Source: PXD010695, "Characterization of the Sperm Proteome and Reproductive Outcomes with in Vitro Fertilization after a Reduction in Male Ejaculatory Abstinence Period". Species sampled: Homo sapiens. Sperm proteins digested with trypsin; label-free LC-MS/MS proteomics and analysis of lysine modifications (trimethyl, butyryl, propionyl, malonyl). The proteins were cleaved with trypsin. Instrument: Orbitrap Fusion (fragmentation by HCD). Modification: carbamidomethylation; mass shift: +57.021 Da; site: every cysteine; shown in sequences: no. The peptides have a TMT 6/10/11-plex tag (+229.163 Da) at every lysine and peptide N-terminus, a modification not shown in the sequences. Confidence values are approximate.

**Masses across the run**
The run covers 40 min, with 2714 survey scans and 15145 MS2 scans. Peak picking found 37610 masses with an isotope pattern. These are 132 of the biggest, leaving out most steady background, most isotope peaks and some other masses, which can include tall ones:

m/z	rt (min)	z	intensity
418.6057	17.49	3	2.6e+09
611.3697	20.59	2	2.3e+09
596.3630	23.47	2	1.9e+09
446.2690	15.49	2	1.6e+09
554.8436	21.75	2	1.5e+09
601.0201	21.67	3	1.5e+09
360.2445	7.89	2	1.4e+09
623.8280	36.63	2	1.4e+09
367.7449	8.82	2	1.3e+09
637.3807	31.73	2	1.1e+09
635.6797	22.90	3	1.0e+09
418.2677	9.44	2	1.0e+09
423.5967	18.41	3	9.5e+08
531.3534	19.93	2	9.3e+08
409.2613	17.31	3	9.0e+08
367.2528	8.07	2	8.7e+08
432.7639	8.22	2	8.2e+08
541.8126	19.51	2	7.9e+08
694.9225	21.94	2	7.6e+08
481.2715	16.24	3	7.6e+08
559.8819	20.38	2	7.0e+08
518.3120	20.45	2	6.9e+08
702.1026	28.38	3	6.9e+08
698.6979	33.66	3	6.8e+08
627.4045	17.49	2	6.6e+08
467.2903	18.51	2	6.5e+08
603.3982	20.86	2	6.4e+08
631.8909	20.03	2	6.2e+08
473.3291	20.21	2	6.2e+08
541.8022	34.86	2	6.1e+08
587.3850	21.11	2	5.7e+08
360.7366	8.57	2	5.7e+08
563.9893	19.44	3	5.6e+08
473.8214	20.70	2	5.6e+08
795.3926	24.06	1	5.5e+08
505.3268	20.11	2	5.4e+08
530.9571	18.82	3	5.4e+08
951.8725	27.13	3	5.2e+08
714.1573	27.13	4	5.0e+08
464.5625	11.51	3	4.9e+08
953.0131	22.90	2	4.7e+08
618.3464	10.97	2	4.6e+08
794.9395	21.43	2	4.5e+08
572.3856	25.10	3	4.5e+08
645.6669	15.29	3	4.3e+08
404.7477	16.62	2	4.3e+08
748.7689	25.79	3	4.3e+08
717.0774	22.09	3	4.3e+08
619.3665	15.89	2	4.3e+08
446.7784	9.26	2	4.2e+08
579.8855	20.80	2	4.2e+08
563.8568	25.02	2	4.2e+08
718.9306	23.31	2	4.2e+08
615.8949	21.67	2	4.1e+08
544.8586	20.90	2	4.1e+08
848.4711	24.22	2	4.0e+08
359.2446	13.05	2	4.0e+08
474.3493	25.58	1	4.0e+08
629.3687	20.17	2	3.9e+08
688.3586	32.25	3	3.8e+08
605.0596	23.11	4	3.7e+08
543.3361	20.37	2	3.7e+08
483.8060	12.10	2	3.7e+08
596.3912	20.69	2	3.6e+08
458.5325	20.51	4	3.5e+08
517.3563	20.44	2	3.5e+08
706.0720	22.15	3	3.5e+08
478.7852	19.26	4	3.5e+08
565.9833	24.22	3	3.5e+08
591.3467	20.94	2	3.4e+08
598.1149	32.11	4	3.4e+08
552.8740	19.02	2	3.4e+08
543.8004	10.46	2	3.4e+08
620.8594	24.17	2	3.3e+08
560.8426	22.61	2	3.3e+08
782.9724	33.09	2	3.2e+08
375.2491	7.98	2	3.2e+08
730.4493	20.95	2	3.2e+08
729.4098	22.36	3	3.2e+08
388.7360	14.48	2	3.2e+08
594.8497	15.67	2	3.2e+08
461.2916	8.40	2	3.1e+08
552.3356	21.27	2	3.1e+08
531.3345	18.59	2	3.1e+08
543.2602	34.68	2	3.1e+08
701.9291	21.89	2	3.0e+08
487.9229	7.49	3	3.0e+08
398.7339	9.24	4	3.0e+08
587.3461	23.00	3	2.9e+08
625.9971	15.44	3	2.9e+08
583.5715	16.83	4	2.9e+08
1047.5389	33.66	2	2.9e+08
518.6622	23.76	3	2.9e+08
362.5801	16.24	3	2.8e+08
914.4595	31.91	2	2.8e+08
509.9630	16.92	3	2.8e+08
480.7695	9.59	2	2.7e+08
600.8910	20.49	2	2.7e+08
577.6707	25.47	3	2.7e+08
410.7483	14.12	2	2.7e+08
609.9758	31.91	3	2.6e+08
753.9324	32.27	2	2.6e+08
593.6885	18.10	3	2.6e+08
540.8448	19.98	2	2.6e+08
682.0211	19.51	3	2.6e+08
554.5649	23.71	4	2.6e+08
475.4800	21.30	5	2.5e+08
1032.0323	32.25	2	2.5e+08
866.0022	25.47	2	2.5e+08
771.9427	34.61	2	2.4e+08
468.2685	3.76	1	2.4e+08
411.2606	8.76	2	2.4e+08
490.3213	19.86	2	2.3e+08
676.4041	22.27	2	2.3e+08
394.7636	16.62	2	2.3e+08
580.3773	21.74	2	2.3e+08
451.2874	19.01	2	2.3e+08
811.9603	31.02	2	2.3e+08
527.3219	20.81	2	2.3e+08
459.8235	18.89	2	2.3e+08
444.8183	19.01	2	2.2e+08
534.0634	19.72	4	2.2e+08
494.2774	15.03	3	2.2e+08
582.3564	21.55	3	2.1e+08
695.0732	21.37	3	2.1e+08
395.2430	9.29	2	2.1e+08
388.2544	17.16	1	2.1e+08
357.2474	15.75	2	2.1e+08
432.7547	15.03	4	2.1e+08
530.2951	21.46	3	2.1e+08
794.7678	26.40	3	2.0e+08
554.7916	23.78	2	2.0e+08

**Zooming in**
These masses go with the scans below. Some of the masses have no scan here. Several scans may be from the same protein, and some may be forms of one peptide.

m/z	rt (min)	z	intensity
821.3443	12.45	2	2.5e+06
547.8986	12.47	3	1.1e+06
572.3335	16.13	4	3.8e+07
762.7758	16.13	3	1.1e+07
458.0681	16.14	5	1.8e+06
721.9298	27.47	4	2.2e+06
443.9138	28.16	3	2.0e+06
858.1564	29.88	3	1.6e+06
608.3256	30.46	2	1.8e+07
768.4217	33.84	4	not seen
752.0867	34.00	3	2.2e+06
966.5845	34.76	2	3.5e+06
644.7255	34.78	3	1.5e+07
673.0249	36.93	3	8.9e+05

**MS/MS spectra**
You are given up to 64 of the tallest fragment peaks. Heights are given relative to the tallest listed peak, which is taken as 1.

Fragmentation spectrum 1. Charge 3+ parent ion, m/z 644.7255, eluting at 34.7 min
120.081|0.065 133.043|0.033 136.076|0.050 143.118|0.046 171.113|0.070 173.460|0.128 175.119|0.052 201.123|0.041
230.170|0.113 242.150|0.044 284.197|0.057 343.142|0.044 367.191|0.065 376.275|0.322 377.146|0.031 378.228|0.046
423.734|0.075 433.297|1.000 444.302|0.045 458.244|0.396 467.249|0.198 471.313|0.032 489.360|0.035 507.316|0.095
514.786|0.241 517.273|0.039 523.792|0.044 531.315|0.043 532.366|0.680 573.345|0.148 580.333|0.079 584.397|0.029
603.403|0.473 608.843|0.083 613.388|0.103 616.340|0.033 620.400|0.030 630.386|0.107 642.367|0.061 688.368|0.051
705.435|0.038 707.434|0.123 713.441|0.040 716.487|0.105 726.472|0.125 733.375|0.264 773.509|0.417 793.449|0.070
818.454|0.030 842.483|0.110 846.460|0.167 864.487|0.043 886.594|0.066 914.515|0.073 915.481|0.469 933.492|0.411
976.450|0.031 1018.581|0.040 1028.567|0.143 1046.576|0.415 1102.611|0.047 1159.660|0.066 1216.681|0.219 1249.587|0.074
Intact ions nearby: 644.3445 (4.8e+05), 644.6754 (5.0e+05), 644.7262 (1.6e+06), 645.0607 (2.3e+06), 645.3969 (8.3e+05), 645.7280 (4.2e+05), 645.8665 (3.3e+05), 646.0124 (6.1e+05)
First choice: TIECISLIGLAVGK
Confidence: confident, 99%
Source protein: Importin-5 (IPO5, O00410)
Fragment matches: 133.043 = imm. C(cam), 143.118 = internal-IG-CO, 171.113 = internal-IG, 201.123 = internal-IS, 230.170 = tag ion, 242.150 = internal-GLA, 284.197 = internal-LIG, 376.275 = y1, 433.297 = y2, 444.302 = b2, 532.366 = y3, 573.345 = b3, 603.403 = y4, 716.487 = y5, 733.375 = b4, 773.509 = y6, 846.460 = b5, 886.594 = y7, 915.481 = b6-H2O, 933.492 = b6, 1018.581 = a7, 1028.567 = b7-H2O, 1046.576 = b7, 1159.660 = b8, 1216.681 = b9

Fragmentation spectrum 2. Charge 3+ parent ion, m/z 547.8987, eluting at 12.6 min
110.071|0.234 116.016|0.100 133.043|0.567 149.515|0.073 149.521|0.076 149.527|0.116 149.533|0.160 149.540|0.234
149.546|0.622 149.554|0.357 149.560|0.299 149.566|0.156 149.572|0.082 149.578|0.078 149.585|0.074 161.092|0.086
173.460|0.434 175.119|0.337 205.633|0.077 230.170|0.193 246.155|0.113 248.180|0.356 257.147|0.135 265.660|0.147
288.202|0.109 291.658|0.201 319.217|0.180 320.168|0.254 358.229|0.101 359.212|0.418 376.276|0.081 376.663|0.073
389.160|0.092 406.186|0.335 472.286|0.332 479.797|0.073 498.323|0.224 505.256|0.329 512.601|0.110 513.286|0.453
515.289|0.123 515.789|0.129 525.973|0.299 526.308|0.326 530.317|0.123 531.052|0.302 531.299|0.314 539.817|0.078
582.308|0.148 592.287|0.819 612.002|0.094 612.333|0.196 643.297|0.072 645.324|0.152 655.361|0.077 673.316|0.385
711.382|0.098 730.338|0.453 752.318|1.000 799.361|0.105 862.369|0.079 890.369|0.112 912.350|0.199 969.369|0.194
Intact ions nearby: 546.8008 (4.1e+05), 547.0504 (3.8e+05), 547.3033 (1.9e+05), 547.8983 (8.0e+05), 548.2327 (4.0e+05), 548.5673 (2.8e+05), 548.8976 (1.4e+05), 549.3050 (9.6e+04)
First choice: EPGCGCCSVCAR
Confidence: confident, 99%
Source protein: Insulin-like growth factor-binding protein 2 (IGFBP2, P18065)
Fragment matches: 133.043 = imm. C(cam), 175.119 = y1, 230.170 = tag ion, 246.155 = y2, 359.212 = b1, 376.663 = y6^2+, 389.160 = y3-NH3, 406.186 = y3, 505.256 = y4, 513.286 = b3, 592.287 = y5, 645.324 = a4, 673.316 = b4, 730.338 = b5, 752.318 = y6, 862.369 = a6, 890.369 = b6, 912.350 = y7, 969.369 = y8

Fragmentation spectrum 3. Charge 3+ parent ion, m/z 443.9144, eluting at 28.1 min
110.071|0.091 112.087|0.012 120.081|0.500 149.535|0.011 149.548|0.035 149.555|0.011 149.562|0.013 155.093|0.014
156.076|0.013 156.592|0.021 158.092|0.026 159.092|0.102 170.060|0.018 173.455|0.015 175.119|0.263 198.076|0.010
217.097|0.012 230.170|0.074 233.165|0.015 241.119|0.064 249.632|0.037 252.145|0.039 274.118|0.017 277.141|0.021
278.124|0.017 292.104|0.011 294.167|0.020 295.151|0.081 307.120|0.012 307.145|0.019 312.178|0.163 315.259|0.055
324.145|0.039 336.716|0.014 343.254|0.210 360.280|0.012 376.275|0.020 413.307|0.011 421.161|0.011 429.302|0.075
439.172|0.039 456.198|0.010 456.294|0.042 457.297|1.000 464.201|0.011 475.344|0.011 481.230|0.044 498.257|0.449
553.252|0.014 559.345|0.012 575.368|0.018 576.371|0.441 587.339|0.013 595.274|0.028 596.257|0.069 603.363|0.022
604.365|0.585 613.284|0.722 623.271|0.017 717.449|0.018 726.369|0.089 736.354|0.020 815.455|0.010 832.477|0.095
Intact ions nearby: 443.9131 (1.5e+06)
First choice: LNFIDWHR
Confidence: confident, 99%
Source protein: Centrosomal protein POC5 (POC5, Q8NA72)
Fragment matches: 110.071 = imm. H, 112.087 = imm. R-NH3, 120.081 = imm. F, 156.592 = y2^2+, 158.092 = y1-NH3, 159.092 = imm. W, 175.119 = y1, 230.170 = tag ion, 241.119 = y3-NH3^2+, 249.632 = y3^2+, 294.167 = y2-H2O, 295.151 = y2-NH3, 307.145 = y4^2+, 312.178 = y2, 315.259 = a1, 324.145 = internal-WH, 343.254 = b1, 429.302 = a2, 439.172 = internal-DWH, 457.297 = b2, 481.230 = y3-NH3, 498.257 = y3, 576.371 = a3, 587.339 = b3-NH3, 595.274 = y4-H2O, 596.257 = y4-NH3, 604.365 = b3, 613.284 = y4, 717.449 = b4, 726.369 = y5, 815.455 = b5-NH3, 832.477 = b5

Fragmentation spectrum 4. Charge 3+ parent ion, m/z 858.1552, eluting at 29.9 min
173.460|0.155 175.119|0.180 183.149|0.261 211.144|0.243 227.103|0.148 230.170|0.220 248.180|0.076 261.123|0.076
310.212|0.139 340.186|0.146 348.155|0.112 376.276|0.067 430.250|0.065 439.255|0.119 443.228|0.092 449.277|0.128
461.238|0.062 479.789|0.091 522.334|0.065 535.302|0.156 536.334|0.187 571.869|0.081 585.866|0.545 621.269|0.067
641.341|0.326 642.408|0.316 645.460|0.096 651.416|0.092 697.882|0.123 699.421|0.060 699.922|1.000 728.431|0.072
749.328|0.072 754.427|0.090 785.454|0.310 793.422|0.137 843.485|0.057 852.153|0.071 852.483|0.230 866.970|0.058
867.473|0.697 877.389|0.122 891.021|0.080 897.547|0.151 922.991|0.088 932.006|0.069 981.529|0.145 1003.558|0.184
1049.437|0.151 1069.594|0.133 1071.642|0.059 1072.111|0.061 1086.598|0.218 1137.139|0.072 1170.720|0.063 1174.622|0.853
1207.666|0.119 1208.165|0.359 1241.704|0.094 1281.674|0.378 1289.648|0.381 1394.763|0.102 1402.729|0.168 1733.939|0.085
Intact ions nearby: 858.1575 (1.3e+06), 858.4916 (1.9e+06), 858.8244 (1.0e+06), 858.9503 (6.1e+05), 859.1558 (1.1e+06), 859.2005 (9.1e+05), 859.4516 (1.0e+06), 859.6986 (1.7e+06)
First choice: AENGKLVIN(+0.98)GNPITIFQER
Confidence: confident, 99%
Source protein: Glyceraldehyde-3-phosphate dehydrogenase (GAPDH, P04406)
Fragment matches: 175.119 = y1, 183.149 = internal-PI-CO, 211.144 = internal-PI, 230.170 = tag ion, 430.250 = b2, 479.789 = b5^2+, 536.334 = b6^2+, 585.866 = b7^2+, 642.408 = b8^2+, 699.922 = b9^2+, 728.431 = b10^2+, 785.454 = b11^2+, 793.422 = y6, 852.153 = precursor-H2O^3+, 852.483 = precursor-NH3^3+, 1003.558 = y8, 1072.111 = y17^2+, 1170.720 = b7, 1174.622 = y10, 1289.648 = y11, 1402.729 = y12

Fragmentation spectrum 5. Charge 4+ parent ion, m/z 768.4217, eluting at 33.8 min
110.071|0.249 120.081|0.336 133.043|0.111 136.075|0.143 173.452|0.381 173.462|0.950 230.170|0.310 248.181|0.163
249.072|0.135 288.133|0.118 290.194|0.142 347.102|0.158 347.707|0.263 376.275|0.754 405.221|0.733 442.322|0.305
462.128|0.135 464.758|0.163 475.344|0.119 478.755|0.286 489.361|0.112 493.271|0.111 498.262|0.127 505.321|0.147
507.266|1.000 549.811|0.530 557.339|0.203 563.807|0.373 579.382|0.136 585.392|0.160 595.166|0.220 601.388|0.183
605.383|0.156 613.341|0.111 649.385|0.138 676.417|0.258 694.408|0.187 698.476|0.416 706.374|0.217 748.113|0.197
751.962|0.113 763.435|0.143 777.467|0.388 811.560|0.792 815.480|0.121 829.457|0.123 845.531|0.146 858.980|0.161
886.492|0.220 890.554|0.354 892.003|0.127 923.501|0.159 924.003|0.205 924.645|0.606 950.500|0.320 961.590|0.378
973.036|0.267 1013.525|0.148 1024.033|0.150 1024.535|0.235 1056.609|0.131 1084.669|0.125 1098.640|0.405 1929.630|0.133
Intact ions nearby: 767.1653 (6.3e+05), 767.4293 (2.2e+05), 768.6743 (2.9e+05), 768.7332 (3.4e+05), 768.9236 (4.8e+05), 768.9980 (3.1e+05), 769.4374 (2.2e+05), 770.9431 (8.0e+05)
First choice: VIHDN(+0.98)FGIVEGLM(+15.99)TTVHAITATQK
Confidence: confident, 99%
Source protein: Glyceraldehyde-3-phosphate dehydrogenase (GAPDH, P04406)
Fragment matches: 110.071 = imm. H, 120.081 = imm. F, 230.170 = tag ion, 290.194 = b3^2+, 347.707 = b4^2+, 376.275 = y1, 405.221 = b5^2+, 442.322 = b2, 478.755 = b6^2+, 498.262 = b7-H2O^2+, 507.266 = b7^2+, 563.807 = b8^2+, 579.382 = b3, 605.383 = y3, 613.341 = b9^2+, 676.417 = y4, 694.408 = b4, 706.374 = b11^2+, 777.467 = y5, 858.980 = y14^2+, 890.554 = y6, 923.501 = y15^2+, 924.003 = y15^2+ M+1, 961.590 = y7, 973.036 = y16^2+, 1013.525 = b7, 1098.640 = y8

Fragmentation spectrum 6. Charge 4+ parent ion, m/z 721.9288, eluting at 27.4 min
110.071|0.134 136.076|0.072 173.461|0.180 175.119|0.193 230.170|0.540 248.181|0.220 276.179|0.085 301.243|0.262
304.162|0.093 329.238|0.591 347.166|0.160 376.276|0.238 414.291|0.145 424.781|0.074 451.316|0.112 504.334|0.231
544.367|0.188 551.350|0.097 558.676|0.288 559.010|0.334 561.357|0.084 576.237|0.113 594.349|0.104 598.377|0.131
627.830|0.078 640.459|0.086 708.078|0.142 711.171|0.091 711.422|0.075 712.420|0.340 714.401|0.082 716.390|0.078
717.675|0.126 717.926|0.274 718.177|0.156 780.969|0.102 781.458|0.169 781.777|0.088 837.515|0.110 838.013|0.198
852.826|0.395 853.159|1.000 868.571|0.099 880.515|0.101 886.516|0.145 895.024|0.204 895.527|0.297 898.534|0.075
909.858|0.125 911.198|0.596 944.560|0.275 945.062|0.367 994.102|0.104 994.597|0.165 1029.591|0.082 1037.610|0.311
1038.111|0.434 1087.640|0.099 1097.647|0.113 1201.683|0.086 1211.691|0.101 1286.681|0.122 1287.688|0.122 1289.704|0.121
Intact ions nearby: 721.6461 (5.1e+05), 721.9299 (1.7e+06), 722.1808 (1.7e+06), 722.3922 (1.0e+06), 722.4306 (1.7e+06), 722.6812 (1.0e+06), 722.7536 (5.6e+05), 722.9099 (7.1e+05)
First choice: VPTANVSVVDLTCRLEKPAK
Confidence: confident, 99%
Source protein: Glyceraldehyde-3-phosphate dehydrogenase (GAPDH, P04406)
Fragment matches: 230.170 = tag ion, 301.243 = a1, 329.238 = b1, 376.276 = y1, 451.316 = y4^2+, 544.367 = y3, 558.676 = y10^3+, 559.010 = y10^3+ M+1, 598.377 = b4, 712.420 = b5, 717.675 = precursor-NH3^4+, 717.926 = precursor-NH3^4+ M+1, 718.177 = precursor-NH3^4+ M+2, 780.969 = y9^2+, 837.515 = y10^2+, 838.013 = y10^2+ M+1, 852.826 = y19^3+, 853.159 = y19^3+ M+1, 880.515 = b7-H2O, 886.516 = y11-NH3^2+, 895.024 = y11^2+, 895.527 = y11^2+ M+1, 944.560 = y12^2+, 945.062 = y12^2+ M+1, 994.102 = y13^2+, 994.597 = y13^2+ M+1, 1037.610 = y14^2+, 1038.111 = y14^2+ M+1, 1211.691 = b10
Probable second peptide in the scan: AILILDNDGDR (2+), giving 175.119 = y1, 347.166 = y3, 414.291 = b2, 576.237 = y5, 640.459 = b4, 868.571 = b6, 1097.647 = b8

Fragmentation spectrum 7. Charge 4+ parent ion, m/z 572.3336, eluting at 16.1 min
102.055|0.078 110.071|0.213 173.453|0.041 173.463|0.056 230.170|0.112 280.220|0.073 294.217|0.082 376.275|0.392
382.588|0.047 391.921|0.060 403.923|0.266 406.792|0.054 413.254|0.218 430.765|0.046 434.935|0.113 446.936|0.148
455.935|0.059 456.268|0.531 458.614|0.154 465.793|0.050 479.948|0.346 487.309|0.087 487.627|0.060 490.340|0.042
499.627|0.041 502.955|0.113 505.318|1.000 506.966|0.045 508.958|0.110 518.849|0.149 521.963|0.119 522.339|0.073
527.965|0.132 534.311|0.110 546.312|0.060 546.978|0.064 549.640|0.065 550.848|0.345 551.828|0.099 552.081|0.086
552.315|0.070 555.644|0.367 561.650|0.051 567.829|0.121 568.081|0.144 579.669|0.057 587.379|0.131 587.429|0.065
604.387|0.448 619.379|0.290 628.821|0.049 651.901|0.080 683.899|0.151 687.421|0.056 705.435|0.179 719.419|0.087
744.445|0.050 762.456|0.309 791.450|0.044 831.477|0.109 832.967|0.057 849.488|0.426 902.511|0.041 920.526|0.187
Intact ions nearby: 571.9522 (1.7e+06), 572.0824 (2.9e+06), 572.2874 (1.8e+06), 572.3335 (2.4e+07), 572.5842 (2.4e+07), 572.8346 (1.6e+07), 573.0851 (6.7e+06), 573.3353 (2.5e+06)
First choice: KPM(+15.99)VLGHEASGTVEK
Confidence: confident, 99%
Source protein: Sorbitol dehydrogenase (SORD, Q00796)
Fragment matches: 102.055 = imm. E, 110.071 = imm. H, 230.170 = tag ion, 294.217 = b1^2+, 376.275 = y1, 413.254 = b7^3+, 456.268 = b8^3+, 465.793 = b4^2+, 479.948 = b9^3+, 487.309 = y2-H2O, 505.318 = y2, 508.958 = b10^3+, 522.339 = b5^2+, 527.965 = b11^3+, 550.848 = b6^2+, 561.650 = b12^3+, 567.829 = precursor-H2O^4+, 568.081 = precursor-NH3^4+, 587.429 = b1, 604.387 = y3, 619.379 = b7^2+, 683.899 = b8^2+, 687.421 = y4-H2O, 705.435 = y4, 719.419 = b9^2+, 744.445 = y5-H2O, 762.456 = y5, 791.450 = b11^2+, 831.477 = y6-H2O, 832.967 = b12-H2O^2+, 849.488 = y6, 902.511 = y7-H2O, 920.526 = y7

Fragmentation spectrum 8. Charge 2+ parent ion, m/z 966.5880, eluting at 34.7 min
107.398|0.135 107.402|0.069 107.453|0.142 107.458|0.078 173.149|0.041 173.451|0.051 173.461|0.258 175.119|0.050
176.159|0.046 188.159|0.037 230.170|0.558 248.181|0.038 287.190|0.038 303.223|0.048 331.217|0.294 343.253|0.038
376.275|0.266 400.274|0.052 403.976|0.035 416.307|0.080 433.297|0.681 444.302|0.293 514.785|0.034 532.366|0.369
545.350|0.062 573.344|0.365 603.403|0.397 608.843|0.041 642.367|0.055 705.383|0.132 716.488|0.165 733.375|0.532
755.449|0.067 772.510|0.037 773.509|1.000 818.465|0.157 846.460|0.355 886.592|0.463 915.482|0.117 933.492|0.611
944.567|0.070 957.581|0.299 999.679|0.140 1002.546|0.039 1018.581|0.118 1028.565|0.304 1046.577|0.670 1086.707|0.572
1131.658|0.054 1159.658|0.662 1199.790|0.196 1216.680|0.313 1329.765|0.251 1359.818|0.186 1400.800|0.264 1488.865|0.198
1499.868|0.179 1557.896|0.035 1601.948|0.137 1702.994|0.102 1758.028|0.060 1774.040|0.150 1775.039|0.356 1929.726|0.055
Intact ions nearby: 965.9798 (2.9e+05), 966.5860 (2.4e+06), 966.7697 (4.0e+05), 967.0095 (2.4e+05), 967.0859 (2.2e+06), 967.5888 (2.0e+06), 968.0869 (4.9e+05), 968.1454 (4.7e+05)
Same neutral mass as scan 1, at another charge and at about the same time. The peaks in common include scan 1's b9, y1, y2, y3, y4, y5, y6 and y7.
First choice: TIECISLIGLAVGK
Confidence: confident, 99%
Source protein: Importin-5 (IPO5, O00410)
Fragment matches: 230.170 = tag ion, 303.223 = a1, 331.217 = b1, 376.275 = y1, 416.307 = a2, 433.297 = y2, 444.302 = b2, 532.366 = y3, 545.350 = a3, 573.344 = b3, 603.403 = y4, 705.383 = a4, 716.488 = y5, 733.375 = b4, 773.509 = y6, 818.465 = a5, 846.460 = b5, 886.592 = y7, 915.482 = b6-H2O, 933.492 = b6, 957.581 = precursor-H2O^2+, 999.679 = y8, 1018.581 = a7, 1028.565 = b7-H2O, 1046.577 = b7, 1086.707 = y9, 1131.658 = a8, 1159.658 = b8, 1199.790 = y10, 1216.680 = b9, 1329.765 = b10, 1359.818 = y11, 1400.800 = b11, 1488.865 = y12, 1499.868 = b12, 1601.948 = y13

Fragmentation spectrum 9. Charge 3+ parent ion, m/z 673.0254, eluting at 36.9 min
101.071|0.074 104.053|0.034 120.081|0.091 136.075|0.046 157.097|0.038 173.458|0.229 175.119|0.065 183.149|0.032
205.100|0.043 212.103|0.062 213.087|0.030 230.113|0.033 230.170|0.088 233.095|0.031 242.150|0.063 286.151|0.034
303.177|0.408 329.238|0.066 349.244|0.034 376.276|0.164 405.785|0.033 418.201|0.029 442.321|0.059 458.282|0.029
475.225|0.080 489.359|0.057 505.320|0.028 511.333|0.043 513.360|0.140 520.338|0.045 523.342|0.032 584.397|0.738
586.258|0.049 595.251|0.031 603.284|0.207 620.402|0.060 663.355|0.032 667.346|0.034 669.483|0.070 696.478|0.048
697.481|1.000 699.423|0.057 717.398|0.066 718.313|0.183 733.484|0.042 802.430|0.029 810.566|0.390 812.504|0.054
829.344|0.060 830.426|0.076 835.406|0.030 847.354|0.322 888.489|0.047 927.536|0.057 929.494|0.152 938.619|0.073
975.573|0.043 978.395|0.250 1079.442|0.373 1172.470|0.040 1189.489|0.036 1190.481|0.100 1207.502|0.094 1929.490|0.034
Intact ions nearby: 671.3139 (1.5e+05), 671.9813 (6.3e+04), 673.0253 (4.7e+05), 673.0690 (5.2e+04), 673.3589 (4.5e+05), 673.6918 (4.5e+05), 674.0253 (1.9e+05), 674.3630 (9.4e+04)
First choice: VIAALLQTMEDQGN(+0.98)QR
Confidence: confident, 99%
Source protein: Importin-5 (IPO5, O00410)
Fragment matches: 101.071 = imm. Q, 104.053 = imm. M, 175.119 = y1, 205.100 = internal-TM-CO, 212.103 = internal-QT-H2O, 230.113 = internal-QT, 230.170 = tag ion, 233.095 = internal-TM, 242.150 = internal-LQ, 286.151 = y2-NH3, 303.177 = y2, 329.238 = b1, 418.201 = y3, 442.321 = b2, 475.225 = y4, 513.360 = b3, 584.397 = b4, 586.258 = y5-NH3, 595.251 = y10-H2O^2+, 603.284 = y5, 667.346 = precursor-NH3^3+, 669.483 = a5, 697.481 = b5, 718.313 = y6, 810.566 = b6, 829.344 = y7-H2O, 847.354 = y7, 938.619 = b7, 978.395 = y8, 1079.442 = y9, 1189.489 = y10-H2O, 1190.481 = y10-NH3, 1207.502 = y10

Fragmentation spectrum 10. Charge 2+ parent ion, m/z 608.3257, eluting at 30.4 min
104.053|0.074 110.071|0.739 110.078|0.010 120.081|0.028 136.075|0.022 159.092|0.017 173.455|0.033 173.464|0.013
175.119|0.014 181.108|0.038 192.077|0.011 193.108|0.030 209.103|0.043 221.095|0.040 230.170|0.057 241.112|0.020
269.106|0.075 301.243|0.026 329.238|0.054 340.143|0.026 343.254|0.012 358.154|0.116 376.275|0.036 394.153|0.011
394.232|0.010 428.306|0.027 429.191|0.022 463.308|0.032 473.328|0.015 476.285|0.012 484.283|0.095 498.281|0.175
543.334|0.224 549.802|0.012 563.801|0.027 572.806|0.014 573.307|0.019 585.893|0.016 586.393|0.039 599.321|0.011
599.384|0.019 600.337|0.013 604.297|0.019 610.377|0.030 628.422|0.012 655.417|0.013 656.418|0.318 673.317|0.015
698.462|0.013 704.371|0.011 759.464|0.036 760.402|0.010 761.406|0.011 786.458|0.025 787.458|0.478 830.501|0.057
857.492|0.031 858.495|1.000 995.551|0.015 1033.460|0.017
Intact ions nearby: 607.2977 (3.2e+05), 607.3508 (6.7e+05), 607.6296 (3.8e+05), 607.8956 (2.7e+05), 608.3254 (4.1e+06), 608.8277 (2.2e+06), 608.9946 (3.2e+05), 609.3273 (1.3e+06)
First choice: VVDLMAHMA
Confidence: confident, 99%
Source protein: Glyceraldehyde-3-phosphate dehydrogenase (GAPDH, P04406)
Fragment matches: 104.053 = imm. M, 110.071 = imm. H, 181.108 = internal-AH-CO, 209.103 = internal-AH, 221.095 = y2, 230.170 = tag ion, 241.112 = internal-HM-CO, 269.106 = internal-HM, 301.243 = a1, 329.238 = b1, 340.143 = y3-H2O, 358.154 = y3, 428.306 = b2, 429.191 = y4, 498.281 = b7^2+, 543.334 = b3, 563.801 = b8^2+, 599.321 = precursor-H2O^2+, 628.422 = a4, 656.418 = b4, 673.317 = y6, 759.464 = a5, 787.458 = b5, 830.501 = a6, 858.495 = b6, 995.551 = b7

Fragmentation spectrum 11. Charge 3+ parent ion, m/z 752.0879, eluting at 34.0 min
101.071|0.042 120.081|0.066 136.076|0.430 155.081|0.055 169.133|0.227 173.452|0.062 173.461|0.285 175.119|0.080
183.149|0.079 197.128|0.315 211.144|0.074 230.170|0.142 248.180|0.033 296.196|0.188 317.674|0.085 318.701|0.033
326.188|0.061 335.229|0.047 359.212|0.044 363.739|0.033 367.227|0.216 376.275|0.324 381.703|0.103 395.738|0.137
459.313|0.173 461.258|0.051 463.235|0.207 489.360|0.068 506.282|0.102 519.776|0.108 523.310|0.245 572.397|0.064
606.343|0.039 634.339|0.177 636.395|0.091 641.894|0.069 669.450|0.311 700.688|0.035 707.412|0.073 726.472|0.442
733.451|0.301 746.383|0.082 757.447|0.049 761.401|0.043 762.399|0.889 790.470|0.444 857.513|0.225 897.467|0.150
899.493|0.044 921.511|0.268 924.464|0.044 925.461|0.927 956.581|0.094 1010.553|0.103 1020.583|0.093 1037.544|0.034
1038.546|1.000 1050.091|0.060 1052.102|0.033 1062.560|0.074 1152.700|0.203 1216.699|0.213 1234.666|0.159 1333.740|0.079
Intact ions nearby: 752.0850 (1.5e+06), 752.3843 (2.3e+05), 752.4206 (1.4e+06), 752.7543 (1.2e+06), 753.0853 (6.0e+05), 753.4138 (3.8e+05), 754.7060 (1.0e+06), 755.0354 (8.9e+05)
First choice: EFQQYLPVVMGPLM(+15.99)K
Confidence: confident, 99%
Source protein: Importin-5 (IPO5, O00410)
Fragment matches: 101.071 = imm. Q, 120.081 = imm. F, 136.076 = imm. Y, 155.081 = internal-GP, 169.133 = internal-PV-CO, 183.149 = internal-LP-CO, 197.128 = internal-PV, 211.144 = internal-LP, 230.170 = tag ion, 296.196 = internal-PVV, 318.701 = y3^2+, 335.229 = y4-CH4SO^2+, 359.212 = b1, 363.739 = y5-CH4SO^2+, 367.227 = y4^2+, 376.275 = y1, 395.738 = y5^2+, 459.313 = y2-CH4SO, 461.258 = y6^2+, 506.282 = b2, 523.310 = y2, 572.397 = y3-CH4SO, 606.343 = a3, 634.339 = b3, 636.395 = y3, 669.450 = y4-CH4SO, 726.472 = y5-CH4SO, 733.451 = y4, 762.399 = b4, 790.470 = y5, 857.513 = y6-CH4SO, 897.467 = a5, 921.511 = y6, 925.461 = b5, 956.581 = y7-CH4SO, 1010.553 = a6, 1020.583 = y7, 1038.546 = b6, 1152.700 = y9-CH4SO, 1216.699 = y9, 1234.666 = b8, 1333.740 = b9

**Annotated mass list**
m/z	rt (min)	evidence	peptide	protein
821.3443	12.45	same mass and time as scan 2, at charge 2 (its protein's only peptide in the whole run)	EPGCGCCSVCAR	IGFBP2 (rests on one peptide)
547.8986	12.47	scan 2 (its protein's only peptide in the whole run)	EPGCGCCSVCAR	IGFBP2 (rests on one peptide)
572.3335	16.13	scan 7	KPM(+15.99)VLGHEASGTVEK	SORD
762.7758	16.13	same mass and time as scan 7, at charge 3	KPM(+15.99)VLGHEASGTVEK	SORD
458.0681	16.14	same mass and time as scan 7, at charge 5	KPM(+15.99)VLGHEASGTVEK	SORD
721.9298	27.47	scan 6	VPTANVSVVDLTCRLEKPAK	GAPDH
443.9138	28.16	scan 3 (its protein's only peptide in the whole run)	LNFIDWHR	POC5 (rests on one peptide)
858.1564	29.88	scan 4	AENGKLVIN(+0.98)GNPITIFQER	GAPDH
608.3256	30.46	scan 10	VVDLMAHMA	GAPDH
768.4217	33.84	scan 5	VIHDN(+0.98)FGIVEGLM(+15.99)TTVHAITATQK	GAPDH
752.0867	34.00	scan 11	EFQQYLPVVMGPLM(+15.99)K	IPO5
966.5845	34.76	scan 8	TIECISLIGLAVGK	IPO5
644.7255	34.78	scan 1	TIECISLIGLAVGK	IPO5
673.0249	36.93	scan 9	VIAALLQTMEDQGN(+0.98)QR	IPO5

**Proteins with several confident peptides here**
- Scans 1, 8, 9 and 11: 3 peptides of Importin-5 (IPO5, O00410). These scans cover residues 442-457, 557-570 and 618-632 of its 1097 residues.
- Scans 4, 5, 6 and 10: 4 peptides of Glyceraldehyde-3-phosphate dehydrogenase (GAPDH, P04406). These scans cover residues 62-80, 163-186, 235-254 and 324-332 of its 335 residues.